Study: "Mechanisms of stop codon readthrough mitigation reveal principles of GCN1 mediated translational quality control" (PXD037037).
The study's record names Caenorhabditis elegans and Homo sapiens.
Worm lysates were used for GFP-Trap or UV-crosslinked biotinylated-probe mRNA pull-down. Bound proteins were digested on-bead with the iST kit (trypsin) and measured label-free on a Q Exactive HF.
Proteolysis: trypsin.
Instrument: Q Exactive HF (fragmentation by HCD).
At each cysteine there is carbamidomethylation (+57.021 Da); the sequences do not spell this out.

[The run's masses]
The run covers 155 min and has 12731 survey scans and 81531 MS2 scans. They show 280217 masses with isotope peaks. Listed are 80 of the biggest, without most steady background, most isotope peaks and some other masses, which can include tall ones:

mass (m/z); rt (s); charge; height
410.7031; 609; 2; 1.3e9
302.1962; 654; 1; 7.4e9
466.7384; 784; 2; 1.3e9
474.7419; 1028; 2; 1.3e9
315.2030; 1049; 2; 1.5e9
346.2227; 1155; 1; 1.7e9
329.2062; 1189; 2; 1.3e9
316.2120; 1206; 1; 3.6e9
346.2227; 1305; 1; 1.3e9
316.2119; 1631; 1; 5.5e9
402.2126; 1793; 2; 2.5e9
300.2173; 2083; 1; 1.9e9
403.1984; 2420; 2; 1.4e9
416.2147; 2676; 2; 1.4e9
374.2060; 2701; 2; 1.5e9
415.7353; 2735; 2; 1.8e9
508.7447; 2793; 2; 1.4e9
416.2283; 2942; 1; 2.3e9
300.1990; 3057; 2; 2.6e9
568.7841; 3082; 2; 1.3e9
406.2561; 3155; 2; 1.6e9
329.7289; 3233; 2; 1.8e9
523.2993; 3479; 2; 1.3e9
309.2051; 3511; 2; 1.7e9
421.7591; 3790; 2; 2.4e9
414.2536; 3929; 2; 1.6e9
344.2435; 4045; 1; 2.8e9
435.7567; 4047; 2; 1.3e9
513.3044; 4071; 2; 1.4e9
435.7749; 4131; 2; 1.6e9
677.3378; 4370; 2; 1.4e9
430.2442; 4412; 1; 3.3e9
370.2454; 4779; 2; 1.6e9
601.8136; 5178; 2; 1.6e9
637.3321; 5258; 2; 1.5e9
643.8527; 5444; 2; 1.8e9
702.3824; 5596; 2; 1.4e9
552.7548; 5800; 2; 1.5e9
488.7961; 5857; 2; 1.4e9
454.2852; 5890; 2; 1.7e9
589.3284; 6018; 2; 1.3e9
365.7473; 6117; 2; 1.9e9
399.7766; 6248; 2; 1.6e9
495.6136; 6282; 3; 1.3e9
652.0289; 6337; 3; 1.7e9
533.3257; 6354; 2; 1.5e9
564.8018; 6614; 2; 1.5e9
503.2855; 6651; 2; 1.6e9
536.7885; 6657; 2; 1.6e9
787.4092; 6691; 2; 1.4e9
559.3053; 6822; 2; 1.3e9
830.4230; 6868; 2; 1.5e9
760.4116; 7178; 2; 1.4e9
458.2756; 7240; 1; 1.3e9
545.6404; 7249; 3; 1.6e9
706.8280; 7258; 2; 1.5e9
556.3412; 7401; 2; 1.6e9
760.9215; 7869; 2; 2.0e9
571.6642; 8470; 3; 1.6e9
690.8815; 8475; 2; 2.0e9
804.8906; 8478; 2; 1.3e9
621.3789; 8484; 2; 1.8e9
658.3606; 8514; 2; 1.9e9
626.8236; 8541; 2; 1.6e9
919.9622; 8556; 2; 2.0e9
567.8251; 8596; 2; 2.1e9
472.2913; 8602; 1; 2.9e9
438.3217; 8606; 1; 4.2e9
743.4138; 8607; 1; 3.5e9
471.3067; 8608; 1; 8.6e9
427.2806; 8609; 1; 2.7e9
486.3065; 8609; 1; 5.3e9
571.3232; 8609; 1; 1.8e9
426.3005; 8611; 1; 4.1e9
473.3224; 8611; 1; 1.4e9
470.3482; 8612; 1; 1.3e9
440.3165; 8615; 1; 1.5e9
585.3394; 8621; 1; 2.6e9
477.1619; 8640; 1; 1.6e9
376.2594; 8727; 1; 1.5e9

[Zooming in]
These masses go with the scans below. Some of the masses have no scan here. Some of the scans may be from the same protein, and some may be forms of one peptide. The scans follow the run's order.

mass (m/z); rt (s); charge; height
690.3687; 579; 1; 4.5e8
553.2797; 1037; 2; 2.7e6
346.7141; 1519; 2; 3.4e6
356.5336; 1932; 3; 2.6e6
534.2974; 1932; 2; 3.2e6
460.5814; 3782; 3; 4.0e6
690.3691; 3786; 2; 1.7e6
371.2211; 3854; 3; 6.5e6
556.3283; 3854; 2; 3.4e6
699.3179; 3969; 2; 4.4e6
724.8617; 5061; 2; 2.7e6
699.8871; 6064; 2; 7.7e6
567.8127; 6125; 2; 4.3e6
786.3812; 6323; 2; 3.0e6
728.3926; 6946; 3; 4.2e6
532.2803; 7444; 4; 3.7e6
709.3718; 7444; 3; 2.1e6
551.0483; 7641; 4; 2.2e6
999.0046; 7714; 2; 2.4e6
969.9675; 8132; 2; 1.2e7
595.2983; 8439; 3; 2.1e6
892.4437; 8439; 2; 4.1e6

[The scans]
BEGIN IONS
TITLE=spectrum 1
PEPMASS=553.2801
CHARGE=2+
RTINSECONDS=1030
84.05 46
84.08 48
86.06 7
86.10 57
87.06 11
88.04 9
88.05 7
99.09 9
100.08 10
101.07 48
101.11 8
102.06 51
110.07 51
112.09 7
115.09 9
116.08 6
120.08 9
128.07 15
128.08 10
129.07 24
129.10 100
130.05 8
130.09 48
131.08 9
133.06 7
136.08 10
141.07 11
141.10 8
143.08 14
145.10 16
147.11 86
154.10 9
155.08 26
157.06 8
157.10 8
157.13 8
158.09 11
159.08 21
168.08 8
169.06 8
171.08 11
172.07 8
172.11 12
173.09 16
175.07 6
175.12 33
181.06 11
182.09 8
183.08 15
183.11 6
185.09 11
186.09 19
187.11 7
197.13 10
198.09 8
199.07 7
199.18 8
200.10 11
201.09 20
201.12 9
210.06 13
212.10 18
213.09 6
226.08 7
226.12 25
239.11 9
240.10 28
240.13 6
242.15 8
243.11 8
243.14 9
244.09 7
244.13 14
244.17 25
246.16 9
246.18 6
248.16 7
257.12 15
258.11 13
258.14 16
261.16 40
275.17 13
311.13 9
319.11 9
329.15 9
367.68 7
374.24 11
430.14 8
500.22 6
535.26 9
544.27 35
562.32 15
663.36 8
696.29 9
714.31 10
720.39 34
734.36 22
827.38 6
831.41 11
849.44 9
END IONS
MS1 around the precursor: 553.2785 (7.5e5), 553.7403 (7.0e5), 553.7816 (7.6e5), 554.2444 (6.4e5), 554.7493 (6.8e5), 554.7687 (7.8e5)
Peaks accounted for:
- 84.05: E-H2O immonium
- 84.08: K-NH3 immonium
- 86.10: L/I immonium
- 87.06: N immonium
- 101.07: a1
- 101.11: K immonium
- 102.06: E immonium
- 129.10: y1-H2O
- 130.09: y1-NH3
- 147.11: y1
- 158.09: a2
- 168.08: b2-H2O
- 169.06: b2-NH3
- 186.09: b2
- 239.11: b3-H2O
- 240.10: b3-NH3
- 243.14: y2-H2O
- 244.13: y2-NH3
- 257.12: b3
- 258.11: int GAE
- 261.16: y2
- 374.24: y3
- 544.27: precursor-H2O(2+)
- 562.32: y5
- 663.36: y6
- 714.31: b8-H2O
- 720.39: y7
- 827.38: b9-H2O
- 831.41: y8-H2O
- 849.44: y8
Call: QGAEGTSTLNK
Confidence: 99%
Competing matches: none close
From: Actin-depolymerizing factor 2, isoform c (unc-60, Q07749)

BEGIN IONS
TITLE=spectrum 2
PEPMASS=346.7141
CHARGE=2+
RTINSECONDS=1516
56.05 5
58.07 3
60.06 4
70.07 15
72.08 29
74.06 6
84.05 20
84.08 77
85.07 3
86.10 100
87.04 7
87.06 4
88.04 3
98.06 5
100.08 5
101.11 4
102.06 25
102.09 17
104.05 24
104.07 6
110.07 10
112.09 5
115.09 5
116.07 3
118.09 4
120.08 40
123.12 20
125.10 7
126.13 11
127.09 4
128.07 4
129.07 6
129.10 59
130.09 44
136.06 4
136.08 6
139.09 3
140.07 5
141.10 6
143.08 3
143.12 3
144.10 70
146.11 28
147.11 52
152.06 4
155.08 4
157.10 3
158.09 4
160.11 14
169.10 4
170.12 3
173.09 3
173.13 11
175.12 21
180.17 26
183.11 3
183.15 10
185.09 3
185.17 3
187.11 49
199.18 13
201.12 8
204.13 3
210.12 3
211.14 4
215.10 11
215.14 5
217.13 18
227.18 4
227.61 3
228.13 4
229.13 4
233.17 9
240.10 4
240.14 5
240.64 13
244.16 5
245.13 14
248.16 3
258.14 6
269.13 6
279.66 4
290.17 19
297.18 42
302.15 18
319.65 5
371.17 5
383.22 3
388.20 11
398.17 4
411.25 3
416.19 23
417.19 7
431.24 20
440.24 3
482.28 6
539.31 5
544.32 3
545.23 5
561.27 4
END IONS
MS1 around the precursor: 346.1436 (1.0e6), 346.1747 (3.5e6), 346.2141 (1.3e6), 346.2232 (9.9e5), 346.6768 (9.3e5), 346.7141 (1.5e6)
Peaks accounted for: no assignments
Call: no reliable match

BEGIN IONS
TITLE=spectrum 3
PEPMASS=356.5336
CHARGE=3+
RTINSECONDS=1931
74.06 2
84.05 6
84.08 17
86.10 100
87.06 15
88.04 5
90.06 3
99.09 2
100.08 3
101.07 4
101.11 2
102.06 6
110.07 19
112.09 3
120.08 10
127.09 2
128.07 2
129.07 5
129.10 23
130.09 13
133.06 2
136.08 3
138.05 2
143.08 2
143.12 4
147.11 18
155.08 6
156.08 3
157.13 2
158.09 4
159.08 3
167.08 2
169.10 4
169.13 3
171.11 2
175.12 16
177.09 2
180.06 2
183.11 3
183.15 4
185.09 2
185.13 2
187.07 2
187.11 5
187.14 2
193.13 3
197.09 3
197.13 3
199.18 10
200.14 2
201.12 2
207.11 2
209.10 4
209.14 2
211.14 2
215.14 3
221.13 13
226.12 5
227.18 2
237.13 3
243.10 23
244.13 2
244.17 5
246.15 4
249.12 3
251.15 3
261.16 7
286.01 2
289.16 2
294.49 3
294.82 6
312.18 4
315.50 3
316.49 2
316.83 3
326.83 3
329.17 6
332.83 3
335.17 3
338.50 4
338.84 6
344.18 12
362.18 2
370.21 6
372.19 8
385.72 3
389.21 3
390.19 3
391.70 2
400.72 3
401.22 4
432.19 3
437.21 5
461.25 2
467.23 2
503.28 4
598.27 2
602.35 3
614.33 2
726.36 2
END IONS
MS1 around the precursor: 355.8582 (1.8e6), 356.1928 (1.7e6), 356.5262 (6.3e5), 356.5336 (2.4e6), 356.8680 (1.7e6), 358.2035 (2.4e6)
Peaks accounted for:
- 74.06: y1(2+)
- 84.05: E-H2O immonium
- 84.08: K-NH3 immonium
- 86.10: L/I immonium
- 87.06: a1
- 101.11: K immonium
- 102.06: E immonium
- 110.07: H immonium
- 129.10: y1-H2O
- 130.09: y1-NH3
- 147.11: y1
- 244.13: y2-NH3
- 261.16: y2
- 370.21: y6(2+)
- 372.19: y3-H2O
- 390.19: y3
- 503.28: y4
- 602.35: y5
Call: NTLHVIENK
Confidence: 99%
Competing matches: none close
From: TPR_REGION domain-containing protein (CELE_D2005.4, Q93410)

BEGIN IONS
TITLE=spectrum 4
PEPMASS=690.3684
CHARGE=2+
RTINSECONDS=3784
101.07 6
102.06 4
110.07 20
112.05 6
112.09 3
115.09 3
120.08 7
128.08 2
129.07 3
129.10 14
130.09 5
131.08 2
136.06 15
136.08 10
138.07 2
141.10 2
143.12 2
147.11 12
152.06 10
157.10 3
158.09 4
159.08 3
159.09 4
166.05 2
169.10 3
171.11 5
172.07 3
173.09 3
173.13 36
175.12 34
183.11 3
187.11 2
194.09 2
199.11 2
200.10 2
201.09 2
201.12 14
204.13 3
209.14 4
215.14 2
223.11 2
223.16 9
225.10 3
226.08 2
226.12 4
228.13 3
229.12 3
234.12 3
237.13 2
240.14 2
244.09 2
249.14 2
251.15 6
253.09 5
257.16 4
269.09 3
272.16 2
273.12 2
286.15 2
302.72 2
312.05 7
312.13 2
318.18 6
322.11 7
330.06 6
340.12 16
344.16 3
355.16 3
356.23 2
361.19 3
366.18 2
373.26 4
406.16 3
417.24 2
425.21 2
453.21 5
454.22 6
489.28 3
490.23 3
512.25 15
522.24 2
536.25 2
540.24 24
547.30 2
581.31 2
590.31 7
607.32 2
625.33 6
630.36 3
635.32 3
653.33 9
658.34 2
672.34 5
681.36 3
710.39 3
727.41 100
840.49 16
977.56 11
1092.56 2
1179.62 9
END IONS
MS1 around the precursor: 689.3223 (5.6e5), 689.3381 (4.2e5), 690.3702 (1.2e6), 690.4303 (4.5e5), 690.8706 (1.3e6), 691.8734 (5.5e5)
Peaks accounted for:
- 101.07: Q immonium
- 102.06: E immonium
- 110.07: H immonium
- 112.09: R-NH3 immonium
- 158.09: y1-NH3
- 169.10: int VS-H2O
- 173.13: a2
- 175.12: y1
- 183.11: b2-H2O
- 187.11: int VS
- 201.12: b2
- 223.16: int HI-CO
- 225.10: int DH-CO
- 226.12: int PQ
- 229.12: int EV
- 251.15: int HI
- 253.09: int DH
- 257.16: y2-NH3
- 322.11: int SDH-H2O
- 340.12: int SDH
- 355.16: int PQE
- 356.23: y3-NH3
- 366.18: int DHI
- 373.26: y3
- 453.21: int SDHI
- 489.28: y8(2+)
- 512.25: a5
- 522.24: b5-H2O
- 540.24: b5
- 581.31: y10-H2O(2+)
- 590.31: y10(2+)
- 625.33: a6
- 630.36: y5
- 635.32: b6-H2O
- 653.33: b6
- 681.36: precursor-H2O(2+)
- 710.39: y6-NH3
- 727.41: y6
- 840.49: y7
- 977.56: y8
- 1179.62: y10
Call: TVSDHIPQEVVR
Confidence: 99%
Competing matches: none close
From: TPR_REGION domain-containing protein (CELE_D2005.4, Q93410)

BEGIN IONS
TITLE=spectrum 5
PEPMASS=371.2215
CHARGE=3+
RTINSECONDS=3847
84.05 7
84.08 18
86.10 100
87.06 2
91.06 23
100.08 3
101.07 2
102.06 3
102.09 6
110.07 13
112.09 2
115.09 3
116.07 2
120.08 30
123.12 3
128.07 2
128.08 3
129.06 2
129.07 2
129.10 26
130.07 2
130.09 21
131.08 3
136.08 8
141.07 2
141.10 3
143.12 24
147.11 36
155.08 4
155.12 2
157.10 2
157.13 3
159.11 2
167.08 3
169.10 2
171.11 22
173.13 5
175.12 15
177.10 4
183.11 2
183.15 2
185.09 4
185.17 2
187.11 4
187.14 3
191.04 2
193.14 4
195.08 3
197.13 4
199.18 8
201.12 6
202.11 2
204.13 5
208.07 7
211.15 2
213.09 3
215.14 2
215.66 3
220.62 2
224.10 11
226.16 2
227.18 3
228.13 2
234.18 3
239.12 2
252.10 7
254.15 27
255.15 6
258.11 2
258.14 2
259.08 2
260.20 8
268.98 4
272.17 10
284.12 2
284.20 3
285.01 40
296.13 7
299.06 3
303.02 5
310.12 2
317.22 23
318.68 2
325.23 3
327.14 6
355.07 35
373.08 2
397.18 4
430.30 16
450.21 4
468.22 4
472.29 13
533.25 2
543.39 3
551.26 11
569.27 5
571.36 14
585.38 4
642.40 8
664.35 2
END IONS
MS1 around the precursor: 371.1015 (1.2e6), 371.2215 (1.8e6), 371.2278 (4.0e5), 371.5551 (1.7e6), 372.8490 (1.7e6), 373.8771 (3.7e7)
Peaks accounted for:
- 84.08: K-NH3 immonium
- 86.10: L/I immonium
- 110.07: H immonium
- 129.10: y1-H2O
- 130.09: y1-NH3
- 131.08: a2
- 141.07: b2-H2O
- 147.11: y1
- 159.11: y3(2+)
- 215.66: y4(2+)
- 260.20: y2
- 284.20: int LLG
- 296.13: b3
- 317.22: y3
- 397.18: b4
- 430.30: y4
- 450.21: b5-H2O
- 468.22: b5
- 543.39: y5
- 551.26: b6-H2O
- 569.27: b6
- 664.35: b7-H2O
Call: SAHTATLLGLK
Confidence: 99%
Competing matches: none close
From: ATP-dependent 6-phosphofructokinase 1 (pfk-1.1, Q9TZL8)

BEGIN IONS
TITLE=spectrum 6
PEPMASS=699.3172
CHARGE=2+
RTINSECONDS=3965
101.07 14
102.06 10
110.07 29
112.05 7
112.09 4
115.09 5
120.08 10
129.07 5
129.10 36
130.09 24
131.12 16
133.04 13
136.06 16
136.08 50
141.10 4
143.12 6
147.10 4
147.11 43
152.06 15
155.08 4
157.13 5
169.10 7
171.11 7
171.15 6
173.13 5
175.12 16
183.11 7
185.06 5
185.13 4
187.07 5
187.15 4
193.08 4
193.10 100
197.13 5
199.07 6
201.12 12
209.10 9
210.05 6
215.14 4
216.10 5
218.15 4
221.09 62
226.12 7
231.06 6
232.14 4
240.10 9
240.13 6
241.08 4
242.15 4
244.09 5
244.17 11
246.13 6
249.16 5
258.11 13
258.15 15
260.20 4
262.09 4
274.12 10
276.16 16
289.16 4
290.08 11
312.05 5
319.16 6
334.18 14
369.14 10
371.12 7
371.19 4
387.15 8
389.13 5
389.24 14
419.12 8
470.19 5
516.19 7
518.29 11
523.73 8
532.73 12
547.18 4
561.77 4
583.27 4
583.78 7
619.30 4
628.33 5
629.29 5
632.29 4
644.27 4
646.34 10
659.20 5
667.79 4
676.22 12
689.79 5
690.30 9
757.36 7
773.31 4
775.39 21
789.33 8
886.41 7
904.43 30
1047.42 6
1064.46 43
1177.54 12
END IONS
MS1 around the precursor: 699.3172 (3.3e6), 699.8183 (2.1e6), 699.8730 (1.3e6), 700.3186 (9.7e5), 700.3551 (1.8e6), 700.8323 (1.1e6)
Peaks accounted for:
- 101.07: Q immonium
- 102.06: E immonium
- 129.10: y1-H2O
- 130.09: y1-NH3
- 133.04: C(cam) immonium
- 136.08: Y immonium
- 147.11: y1
- 193.10: a2
- 221.09: b2
- 240.10: int EQ-H2O
- 246.13: int LC-CO
- 258.11: int EQ
- 258.15: y2-H2O
- 262.09: int CE-CO
- 274.12: int LC
- 276.16: y2
- 290.08: int CE
- 334.18: b3
- 369.14: int EEQ-H2O
- 371.19: int QEI
- 387.15: int EEQ
- 389.24: y3
- 419.12: int CEE
- 516.19: int EEQE
- 518.29: y4
- 523.73: y8-H2O(2+)
- 532.73: y8(2+)
- 547.18: int CEEQ
- 628.33: y5-H2O
- 646.34: y5
- 690.30: precursor-H2O(2+)
- 757.36: y6-H2O
- 775.39: y6
- 886.41: y7-H2O
- 904.43: y7
- 1047.42: y8-NH3
- 1064.46: y8
- 1177.54: y9
Call: GYLCEEQEIEK
Confidence: 99%
Competing matches: none close
From: Large ribosomal subunit protein uL15m (mrpl-15, Q9BPN6)

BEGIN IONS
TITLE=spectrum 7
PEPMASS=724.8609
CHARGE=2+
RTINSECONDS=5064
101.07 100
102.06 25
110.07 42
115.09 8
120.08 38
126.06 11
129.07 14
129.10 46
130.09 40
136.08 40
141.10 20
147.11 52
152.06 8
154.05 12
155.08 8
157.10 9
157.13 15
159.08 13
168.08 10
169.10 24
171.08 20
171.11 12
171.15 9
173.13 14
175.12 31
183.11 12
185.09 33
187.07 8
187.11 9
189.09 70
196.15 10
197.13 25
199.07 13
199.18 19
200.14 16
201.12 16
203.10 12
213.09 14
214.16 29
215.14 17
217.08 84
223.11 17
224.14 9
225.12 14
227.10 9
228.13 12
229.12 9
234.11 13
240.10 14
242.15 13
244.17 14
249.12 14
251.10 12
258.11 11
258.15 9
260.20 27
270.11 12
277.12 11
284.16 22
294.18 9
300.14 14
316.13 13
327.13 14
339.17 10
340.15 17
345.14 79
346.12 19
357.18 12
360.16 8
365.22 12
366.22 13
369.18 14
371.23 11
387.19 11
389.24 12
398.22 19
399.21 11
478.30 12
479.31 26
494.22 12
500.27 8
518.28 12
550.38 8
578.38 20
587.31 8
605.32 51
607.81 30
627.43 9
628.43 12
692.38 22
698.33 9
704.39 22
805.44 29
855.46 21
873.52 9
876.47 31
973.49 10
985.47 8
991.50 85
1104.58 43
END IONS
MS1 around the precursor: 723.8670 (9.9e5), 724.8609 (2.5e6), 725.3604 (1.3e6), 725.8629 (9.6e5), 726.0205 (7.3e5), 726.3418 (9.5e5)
Peaks accounted for:
- 101.07: Q immonium
- 102.06: E immonium
- 129.10: y1-H2O
- 130.09: y1-NH3
- 147.11: y1
- 189.09: a2
- 199.07: b2-H2O
- 217.08: b2
- 260.20: y2
- 327.13: b3-H2O
- 345.14: b3
- 346.12: int SEE
- 357.18: int QID
- 371.23: y3-H2O
- 387.19: int DATV
- 389.24: y3
- 500.27: y4-H2O
- 518.28: y4
- 587.31: y5-H2O
- 605.32: y5
- 607.81: y11-H2O(2+)
- 704.39: y6
- 805.44: y7
- 876.47: y8
- 973.49: y9-H2O
- 991.50: y9
- 1104.58: y10
Call: SEQIDATVSEELK
Confidence: 99%
Competing matches: none close
From: Tripeptidyl-peptidase 2 (tpp-2, Q09541)

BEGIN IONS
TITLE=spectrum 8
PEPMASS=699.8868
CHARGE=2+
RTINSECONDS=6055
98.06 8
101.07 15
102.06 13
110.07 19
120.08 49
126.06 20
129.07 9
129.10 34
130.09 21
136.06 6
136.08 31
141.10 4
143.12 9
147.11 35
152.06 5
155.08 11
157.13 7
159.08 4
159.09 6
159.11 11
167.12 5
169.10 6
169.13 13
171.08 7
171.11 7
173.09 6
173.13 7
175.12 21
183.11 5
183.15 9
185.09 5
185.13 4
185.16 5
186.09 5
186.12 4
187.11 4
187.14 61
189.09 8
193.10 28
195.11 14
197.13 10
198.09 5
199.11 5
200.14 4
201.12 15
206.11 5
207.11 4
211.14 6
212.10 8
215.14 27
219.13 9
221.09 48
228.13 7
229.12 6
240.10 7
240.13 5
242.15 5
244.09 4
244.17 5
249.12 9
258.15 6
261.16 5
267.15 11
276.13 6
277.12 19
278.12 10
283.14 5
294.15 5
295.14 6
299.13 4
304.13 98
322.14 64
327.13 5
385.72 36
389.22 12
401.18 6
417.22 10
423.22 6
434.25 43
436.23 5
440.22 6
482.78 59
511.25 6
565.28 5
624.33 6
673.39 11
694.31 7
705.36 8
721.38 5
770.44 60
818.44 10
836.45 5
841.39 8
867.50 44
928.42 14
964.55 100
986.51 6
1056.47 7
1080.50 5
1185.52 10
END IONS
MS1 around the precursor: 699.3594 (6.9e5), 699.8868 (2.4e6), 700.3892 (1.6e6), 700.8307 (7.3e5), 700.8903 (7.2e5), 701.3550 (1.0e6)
Peaks accounted for:
- 129.10: y1-H2O
- 130.09: y1-NH3
- 136.08: Y immonium
- 147.11: y1
- 157.13: int AL-CO
- 159.08: int SA
- 167.12: int PP-CO
- 183.15: int LP-CO
- 185.09: int PS
- 185.13: int AL
- 187.14: int TL-CO
- 193.10: a2
- 195.11: int PP
- 197.13: int TL-H2O
- 211.14: int LP
- 215.14: int TL
- 221.09: b2
- 294.15: a3
- 304.13: b3-H2O
- 322.14: b3
- 385.72: y8(2+)
- 389.22: int PPPP
- 417.22: b4-H2O
- 434.25: y9(2+)
- 440.22: int PPSSA
- 482.78: y10(2+)
- 511.25: int PPSSAA
- 673.39: y7
- 770.44: y8
- 867.50: y9
- 964.55: y10
Call: GYTLPPPPSSAALK
Confidence: 99%
Competing matches: none close
From: Large ribosomal subunit protein uL15m (mrpl-15, Q9BPN6)

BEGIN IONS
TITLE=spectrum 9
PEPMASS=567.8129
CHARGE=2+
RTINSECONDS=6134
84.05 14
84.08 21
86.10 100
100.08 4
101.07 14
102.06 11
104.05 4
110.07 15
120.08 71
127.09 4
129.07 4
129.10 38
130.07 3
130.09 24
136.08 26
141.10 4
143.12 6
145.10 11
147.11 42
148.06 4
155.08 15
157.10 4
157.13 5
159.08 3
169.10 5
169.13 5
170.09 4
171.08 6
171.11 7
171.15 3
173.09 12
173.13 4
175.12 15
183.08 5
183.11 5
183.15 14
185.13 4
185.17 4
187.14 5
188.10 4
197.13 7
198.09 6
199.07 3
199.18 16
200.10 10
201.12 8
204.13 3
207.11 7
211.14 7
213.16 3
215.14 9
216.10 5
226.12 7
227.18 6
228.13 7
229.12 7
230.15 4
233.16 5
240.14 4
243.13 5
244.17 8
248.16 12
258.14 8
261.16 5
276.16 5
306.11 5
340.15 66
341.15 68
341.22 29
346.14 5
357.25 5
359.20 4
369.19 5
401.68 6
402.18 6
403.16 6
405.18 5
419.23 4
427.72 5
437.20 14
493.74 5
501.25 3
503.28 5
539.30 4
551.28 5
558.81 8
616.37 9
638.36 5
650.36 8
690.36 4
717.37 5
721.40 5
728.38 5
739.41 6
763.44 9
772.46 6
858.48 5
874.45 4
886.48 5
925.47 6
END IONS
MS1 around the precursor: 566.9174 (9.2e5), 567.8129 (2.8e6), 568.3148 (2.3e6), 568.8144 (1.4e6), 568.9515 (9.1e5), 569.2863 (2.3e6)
Peaks accounted for:
- 84.05: E-H2O immonium
- 84.08: K-NH3 immonium
- 86.10: L/I immonium
- 101.07: a1
- 102.06: E immonium
- 120.08: F immonium
- 129.10: y1-H2O
- 130.09: y1-NH3
- 147.11: y1
- 188.10: a2
- 198.09: b2-H2O
- 199.07: b2-NH3
- 216.10: b2
- 258.14: y2-H2O
- 276.16: y2
- 341.22: int LNI
- 346.14: b3-NH3
- 402.18: b4-H2O
- 403.16: b4-NH3
- 501.25: b5-H2O
- 503.28: y4
- 558.81: precursor-H2O(2+)
- 616.37: y5
- 728.38: b7-H2O
- 772.46: y7
Call: QSFGVLNIEK
Confidence: 99%
Competing matches: none close
From: DsbC domain-containing protein (CELE_ZK795.2, O62520)

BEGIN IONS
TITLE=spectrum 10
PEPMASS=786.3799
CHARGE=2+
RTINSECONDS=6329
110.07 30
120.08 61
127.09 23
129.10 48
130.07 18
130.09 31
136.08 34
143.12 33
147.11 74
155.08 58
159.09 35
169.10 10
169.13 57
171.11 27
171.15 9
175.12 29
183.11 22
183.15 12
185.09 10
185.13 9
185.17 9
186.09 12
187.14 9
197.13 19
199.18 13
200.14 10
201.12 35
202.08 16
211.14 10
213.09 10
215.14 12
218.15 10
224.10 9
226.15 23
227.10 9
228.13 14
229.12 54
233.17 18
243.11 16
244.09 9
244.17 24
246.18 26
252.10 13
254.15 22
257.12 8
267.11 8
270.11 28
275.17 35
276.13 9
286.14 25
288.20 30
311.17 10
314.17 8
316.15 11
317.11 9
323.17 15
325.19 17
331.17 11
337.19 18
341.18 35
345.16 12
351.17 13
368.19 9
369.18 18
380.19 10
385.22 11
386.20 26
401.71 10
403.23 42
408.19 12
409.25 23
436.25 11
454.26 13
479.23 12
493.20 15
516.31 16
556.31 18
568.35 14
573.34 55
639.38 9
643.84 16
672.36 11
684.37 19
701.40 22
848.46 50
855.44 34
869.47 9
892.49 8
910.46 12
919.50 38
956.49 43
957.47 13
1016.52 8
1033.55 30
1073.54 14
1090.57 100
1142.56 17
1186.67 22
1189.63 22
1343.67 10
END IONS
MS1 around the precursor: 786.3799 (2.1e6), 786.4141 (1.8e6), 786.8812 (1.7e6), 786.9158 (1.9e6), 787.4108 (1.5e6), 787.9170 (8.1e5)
Peaks accounted for:
- 120.08: F immonium
- 129.10: y1-H2O
- 130.09: y1-NH3
- 136.08: Y immonium
- 147.11: y1
- 159.09: W immonium
- 201.12: a2
- 229.12: b2
- 246.18: y2
- 316.15: b3
- 317.11: int DSN
- 409.25: y3
- 556.31: y4
- 684.37: y5
- 855.44: y7
- 956.49: y8
- 1142.56: y9
Call: LDSNWTGNQFYVK
Confidence: 99%
Competing matches: none close
From: Tripeptidyl-peptidase 2 (tpp-2, Q09541)

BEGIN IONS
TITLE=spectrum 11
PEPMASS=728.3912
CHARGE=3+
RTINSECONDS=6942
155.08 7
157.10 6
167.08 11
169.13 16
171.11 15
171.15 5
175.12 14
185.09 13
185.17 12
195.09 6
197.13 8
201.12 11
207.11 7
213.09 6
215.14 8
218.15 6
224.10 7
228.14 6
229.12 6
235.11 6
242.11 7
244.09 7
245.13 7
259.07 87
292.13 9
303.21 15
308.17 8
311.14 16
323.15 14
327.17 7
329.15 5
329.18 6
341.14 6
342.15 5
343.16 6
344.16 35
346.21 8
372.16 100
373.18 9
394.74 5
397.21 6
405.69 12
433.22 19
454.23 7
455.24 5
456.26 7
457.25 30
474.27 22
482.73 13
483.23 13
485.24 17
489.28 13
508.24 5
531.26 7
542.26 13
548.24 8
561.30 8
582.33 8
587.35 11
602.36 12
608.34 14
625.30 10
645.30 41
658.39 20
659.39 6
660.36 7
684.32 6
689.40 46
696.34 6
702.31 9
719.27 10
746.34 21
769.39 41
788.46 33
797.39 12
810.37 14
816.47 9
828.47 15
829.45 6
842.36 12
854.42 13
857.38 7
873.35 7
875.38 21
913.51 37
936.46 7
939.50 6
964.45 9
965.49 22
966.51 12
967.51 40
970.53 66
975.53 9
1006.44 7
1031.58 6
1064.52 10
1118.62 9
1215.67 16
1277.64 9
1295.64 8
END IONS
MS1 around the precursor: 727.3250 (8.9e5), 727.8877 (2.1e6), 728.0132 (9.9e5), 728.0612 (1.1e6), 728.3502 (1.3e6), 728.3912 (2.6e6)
Peaks accounted for:
- 171.11: b2
- 303.21: y2
- 394.74: y7(2+)
- 489.28: y4
- 602.36: y5
- 608.34: y12(2+)
- 689.40: y6
- 788.46: y7
- 797.39: b7
- 854.42: b8
- 967.51: b9
- 1118.62: y11
- 1215.67: y12
- 1277.64: b13-H2O
- 1295.64: b13
Call: AVDQVFHGIPSGSVVSLADRK picked at isotope +1
Confidence: 90%
Competing matches: none close
From: Large ribosomal subunit protein uL15m (mrpl-15, Q9BPN6)

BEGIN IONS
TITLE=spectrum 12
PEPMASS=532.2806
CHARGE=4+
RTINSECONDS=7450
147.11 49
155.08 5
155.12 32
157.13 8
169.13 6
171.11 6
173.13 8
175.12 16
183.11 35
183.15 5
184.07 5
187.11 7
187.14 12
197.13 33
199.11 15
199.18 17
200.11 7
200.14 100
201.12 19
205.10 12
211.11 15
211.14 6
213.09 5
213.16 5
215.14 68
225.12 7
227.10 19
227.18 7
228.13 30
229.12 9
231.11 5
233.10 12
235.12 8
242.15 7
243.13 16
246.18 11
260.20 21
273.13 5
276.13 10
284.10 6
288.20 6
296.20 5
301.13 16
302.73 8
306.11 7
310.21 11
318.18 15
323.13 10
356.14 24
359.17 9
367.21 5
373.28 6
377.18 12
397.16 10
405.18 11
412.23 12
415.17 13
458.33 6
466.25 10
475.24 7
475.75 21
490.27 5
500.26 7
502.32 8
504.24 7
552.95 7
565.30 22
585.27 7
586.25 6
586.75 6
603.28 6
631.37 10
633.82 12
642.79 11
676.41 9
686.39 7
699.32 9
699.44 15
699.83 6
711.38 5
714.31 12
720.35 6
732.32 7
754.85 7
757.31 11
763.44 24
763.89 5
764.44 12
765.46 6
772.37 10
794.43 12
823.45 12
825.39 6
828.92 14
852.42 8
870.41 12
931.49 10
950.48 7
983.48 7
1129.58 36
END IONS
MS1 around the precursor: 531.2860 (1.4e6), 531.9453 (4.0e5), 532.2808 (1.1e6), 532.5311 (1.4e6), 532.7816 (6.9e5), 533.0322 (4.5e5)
Peaks accounted for:
- 147.11: y1
- 187.14: y3(2+)
- 200.14: a2
- 211.11: b2-NH3
- 228.13: b2
- 260.20: y2
- 373.28: y3
- 415.17: int NYH
- 466.25: y7(2+)
- 502.32: y4
- 552.95: y13(3+)
- 565.30: y9(2+)
- 585.27: b14(3+)
- 631.37: y5
- 633.82: y10(2+)
- 757.31: int PTHYEE
- 772.37: y12(2+)
- 794.43: y6
- 828.92: y13(2+)
- 931.49: y7
- 1129.58: y9
Call: NIEILNYHPTHYEELLK
Confidence: 99%
Competing matches: none close
From: glucuronosyltransferase (ugt-12, O01614)

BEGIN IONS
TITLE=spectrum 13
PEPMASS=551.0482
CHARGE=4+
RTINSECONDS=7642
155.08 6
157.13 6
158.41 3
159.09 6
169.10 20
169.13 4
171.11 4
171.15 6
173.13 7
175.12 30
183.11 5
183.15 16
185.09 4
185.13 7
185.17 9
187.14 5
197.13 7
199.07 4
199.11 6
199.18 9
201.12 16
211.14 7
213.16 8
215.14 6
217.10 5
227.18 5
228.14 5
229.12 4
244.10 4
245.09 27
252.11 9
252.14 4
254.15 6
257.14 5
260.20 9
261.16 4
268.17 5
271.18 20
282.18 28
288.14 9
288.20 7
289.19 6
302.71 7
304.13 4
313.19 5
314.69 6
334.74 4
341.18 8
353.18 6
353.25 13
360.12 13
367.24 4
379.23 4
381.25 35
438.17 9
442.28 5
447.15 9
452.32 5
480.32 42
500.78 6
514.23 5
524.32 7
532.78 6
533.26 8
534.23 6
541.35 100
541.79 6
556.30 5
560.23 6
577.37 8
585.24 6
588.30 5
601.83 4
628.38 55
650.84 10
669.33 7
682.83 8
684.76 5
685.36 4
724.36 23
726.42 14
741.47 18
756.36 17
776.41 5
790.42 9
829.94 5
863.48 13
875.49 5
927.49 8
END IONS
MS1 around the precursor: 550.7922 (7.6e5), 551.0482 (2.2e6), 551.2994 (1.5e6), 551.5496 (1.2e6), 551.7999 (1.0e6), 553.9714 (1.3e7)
Peaks accounted for:
- 169.10: b2
- 175.12: y1
- 282.18: b3
- 353.25: a4
- 381.25: b4
- 438.17: int GDQH
- 442.28: y4-CH4SO
- 452.32: a5
- 480.32: b5
- 500.78: y9-CH4SO(2+)
- 532.78: y9(2+)
- 541.35: y5-CH4SO
- 577.37: b6
- 588.30: y10-NH3(2+)
- 682.83: y12(2+)
- 724.36: y13-CH4SO(2+)
- 756.36: y13(2+)
- 790.42: y7
- 863.48: y8-CH4SO
- 927.49: y8
Call: PAIVVPIFGDQHHNAVM(ox)LAR
Confidence: 99%
Competing matches: none close
From: glucuronosyltransferase (ugt-12, O01614)

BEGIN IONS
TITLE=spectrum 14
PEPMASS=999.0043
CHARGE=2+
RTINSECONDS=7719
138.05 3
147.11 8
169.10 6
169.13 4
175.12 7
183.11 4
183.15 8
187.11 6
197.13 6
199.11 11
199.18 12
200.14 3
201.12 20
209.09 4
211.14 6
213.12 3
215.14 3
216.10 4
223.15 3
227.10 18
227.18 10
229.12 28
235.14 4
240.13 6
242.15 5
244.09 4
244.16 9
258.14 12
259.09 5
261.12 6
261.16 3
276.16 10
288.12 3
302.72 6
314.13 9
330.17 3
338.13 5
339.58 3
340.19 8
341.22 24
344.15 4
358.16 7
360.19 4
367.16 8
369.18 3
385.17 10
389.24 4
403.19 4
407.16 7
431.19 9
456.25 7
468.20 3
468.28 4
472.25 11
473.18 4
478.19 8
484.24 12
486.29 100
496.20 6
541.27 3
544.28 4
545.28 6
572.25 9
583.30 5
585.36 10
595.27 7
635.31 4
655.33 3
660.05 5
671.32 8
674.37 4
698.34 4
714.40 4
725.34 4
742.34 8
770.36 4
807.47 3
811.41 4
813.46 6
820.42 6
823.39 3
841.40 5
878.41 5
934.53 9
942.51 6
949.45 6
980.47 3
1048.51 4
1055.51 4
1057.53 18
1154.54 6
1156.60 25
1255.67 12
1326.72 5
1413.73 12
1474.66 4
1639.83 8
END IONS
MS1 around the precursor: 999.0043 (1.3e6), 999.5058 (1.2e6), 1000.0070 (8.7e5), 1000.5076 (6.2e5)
Peaks accounted for:
- 147.11: y1
- 169.13: int VP-CO
- 183.15: int PI-CO
- 197.13: int VP
- 199.11: int EP-CO
- 201.12: a2
- 209.09: int EP-H2O
- 211.14: int PI
- 227.10: int EP
- 229.12: b2
- 258.14: y2-H2O
- 259.09: int EE
- 276.16: y2
- 288.12: int ESA
- 314.13: int PES
- 330.17: a3
- 340.19: int PIE
- 344.15: int VDE
- 358.16: b3
- 385.17: int PESA
- 389.24: y3
- 468.28: y4-H2O
- 484.24: int PESAV
- 486.29: y4
- 585.36: y5
- 714.40: y6
- 742.34: b7
- 811.41: y15-H2O(2+)
- 813.46: y7
- 820.42: y15(2+)
- 823.39: b8-H2O
- 841.40: b8
- 942.51: y8
- 1057.53: y9
- 1156.60: y10
- 1255.67: y11
- 1326.72: y12
- 1413.73: y13
- 1639.83: y15
Call: VEEPESAVVDEVEVPIEK
Confidence: 99%
Competing matches: none close
From: TPR_REGION domain-containing protein (CELE_D2005.4, Q93410)

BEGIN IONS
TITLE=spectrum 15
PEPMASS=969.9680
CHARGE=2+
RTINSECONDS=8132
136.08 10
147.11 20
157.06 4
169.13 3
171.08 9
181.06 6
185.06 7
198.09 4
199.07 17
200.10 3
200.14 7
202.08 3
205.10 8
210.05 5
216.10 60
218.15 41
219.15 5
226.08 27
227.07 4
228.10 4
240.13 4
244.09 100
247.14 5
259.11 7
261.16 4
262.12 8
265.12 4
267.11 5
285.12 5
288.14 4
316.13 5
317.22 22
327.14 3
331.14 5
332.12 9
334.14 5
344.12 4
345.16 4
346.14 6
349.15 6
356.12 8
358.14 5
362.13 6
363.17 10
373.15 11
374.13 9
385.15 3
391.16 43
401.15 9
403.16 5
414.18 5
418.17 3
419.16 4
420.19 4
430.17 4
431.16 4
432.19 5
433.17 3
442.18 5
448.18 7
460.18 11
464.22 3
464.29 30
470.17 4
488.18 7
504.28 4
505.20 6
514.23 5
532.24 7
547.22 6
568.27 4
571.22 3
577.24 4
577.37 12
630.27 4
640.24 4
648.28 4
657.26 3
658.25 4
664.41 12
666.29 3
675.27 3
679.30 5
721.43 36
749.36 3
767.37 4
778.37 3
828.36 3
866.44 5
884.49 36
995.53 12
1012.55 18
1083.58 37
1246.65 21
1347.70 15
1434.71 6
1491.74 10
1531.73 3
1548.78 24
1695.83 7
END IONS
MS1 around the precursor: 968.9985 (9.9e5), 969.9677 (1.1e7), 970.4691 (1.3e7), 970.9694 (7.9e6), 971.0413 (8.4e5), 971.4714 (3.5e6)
Peaks accounted for: no assignments
Call: not identified

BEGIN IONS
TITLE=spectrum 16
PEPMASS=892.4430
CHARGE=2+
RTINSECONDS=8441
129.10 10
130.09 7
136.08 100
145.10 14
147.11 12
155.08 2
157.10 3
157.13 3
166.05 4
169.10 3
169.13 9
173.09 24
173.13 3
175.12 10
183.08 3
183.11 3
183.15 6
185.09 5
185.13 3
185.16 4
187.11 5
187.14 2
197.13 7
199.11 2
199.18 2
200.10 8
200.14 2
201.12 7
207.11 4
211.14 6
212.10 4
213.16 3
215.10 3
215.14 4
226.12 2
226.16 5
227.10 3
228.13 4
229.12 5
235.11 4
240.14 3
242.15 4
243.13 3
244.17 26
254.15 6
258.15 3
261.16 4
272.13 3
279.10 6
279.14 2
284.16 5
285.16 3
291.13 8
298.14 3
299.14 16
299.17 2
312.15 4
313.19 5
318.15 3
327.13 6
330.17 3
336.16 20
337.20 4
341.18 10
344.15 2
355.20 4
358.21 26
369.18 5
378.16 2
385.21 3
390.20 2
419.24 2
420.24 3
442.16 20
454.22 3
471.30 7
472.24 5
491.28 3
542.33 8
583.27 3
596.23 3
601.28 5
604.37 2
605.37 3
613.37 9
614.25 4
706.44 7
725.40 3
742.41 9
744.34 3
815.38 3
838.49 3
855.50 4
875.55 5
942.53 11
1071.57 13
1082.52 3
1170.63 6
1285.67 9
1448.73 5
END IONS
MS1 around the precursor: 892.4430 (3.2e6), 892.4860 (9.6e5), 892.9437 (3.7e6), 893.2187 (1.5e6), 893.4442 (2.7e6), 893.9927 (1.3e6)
Peaks accounted for:
- 129.10: y1-H2O
- 130.09: y1-NH3
- 136.08: Y immonium
- 145.10: a2
- 147.11: y1
- 155.08: b2-H2O
- 157.13: int AI-CO
- 173.09: b2
- 173.13: int SL-CO
- 183.11: int SL-H2O
- 185.13: int AI
- 187.11: int DV-CO
- 200.14: int IN-CO
- 201.12: int SL
- 212.10: int NP
- 215.10: int DV
- 215.14: int LE-CO
- 226.16: y2-H2O
- 228.13: int IN
- 229.12: int VE
- 243.13: int LE
- 244.17: y2
- 272.13: int EAA
- 279.10: int YD
- 299.14: int YY-CO
- 299.17: int AIN
- 312.15: int ESL-H2O
- 318.15: b3-H2O
- 327.13: int YY
- 330.17: int ESL
- 336.16: b3
- 341.18: y3-NH3
- 344.15: int DVE
- 358.21: y3
- 385.21: int LEAA
- 419.24: y8-H2O(2+)
- 442.16: int YYD
- 471.30: y4
- 542.33: y5
- 596.23: b5-H2O
- 613.37: y6
- 614.25: b5
- 742.41: y7
- 855.50: y8
- 942.53: y9
- 1071.57: y10
- 1170.63: y11
- 1285.67: y12
- 1448.73: y13
Call: TAYYDVESLEAAINPK
Confidence: 99%
Competing matches: none close
From: Large ribosomal subunit protein uL15m (mrpl-15, Q9BPN6)

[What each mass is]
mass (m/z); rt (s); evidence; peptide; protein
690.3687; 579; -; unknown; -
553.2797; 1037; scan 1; QGAEGTSTLNK; unc-60
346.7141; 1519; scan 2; unknown; -
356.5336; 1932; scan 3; NTLHVIENK; TPR_REGION domain-containing protein (Q93410)
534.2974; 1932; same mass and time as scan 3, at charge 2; NTLHVIENK; TPR_REGION domain-containing protein (Q93410)
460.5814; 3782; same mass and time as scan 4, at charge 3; TVSDHIPQEVVR; TPR_REGION domain-containing protein (Q93410)
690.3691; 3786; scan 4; TVSDHIPQEVVR; TPR_REGION domain-containing protein (Q93410)
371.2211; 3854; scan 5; SAHTATLLGLK; pfk-1.1
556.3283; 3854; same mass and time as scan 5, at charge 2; SAHTATLLGLK; pfk-1.1
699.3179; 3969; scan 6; GYLCEEQEIEK; mrpl-15
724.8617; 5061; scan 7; SEQIDATVSEELK; tpp-2
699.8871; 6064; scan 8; GYTLPPPPSSAALK; mrpl-15
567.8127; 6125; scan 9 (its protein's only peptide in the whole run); QSFGVLNIEK; DsbC domain-containing protein (O62520) (rests on one peptide)
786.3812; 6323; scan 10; LDSNWTGNQFYVK; tpp-2
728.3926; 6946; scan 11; AVDQVFHGIPSGSVVSLADRK picked at isotope +1; mrpl-15
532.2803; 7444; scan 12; NIEILNYHPTHYEELLK; ugt-12
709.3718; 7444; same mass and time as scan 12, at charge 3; NIEILNYHPTHYEELLK; ugt-12
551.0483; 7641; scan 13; PAIVVPIFGDQHHNAVM(ox)LAR; ugt-12
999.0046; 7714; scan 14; VEEPESAVVDEVEVPIEK; TPR_REGION domain-containing protein (Q93410)
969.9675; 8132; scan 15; unknown; -
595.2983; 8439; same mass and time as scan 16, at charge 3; TAYYDVESLEAAINPK; mrpl-15
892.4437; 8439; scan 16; TAYYDVESLEAAINPK; mrpl-15

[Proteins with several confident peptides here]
- Scans 3, 4 and 14: 3 peptides of TPR_REGION domain-containing protein (CELE_D2005.4, Q93410). These scans cover residues 41-67 and 791-802 of its 1048 residues.
- Scans 6, 8, 11 and 16: 4 peptides of Large ribosomal subunit protein uL15m (mrpl-15, Q9BPN6). These scans cover residues 176-191, 221-231 and 241-275 of its 298 residues.
- Scans 7 and 10: 2 peptides of Tripeptidyl-peptidase 2 (tpp-2, Q09541). These scans cover residues 1263-1275 and 1277-1289 of its 1374 residues.
- Scans 12 and 13: 2 peptides of glucuronosyltransferase (ugt-12, O01614). These scans cover residues 72-88 and 395-414 of its 534 residues.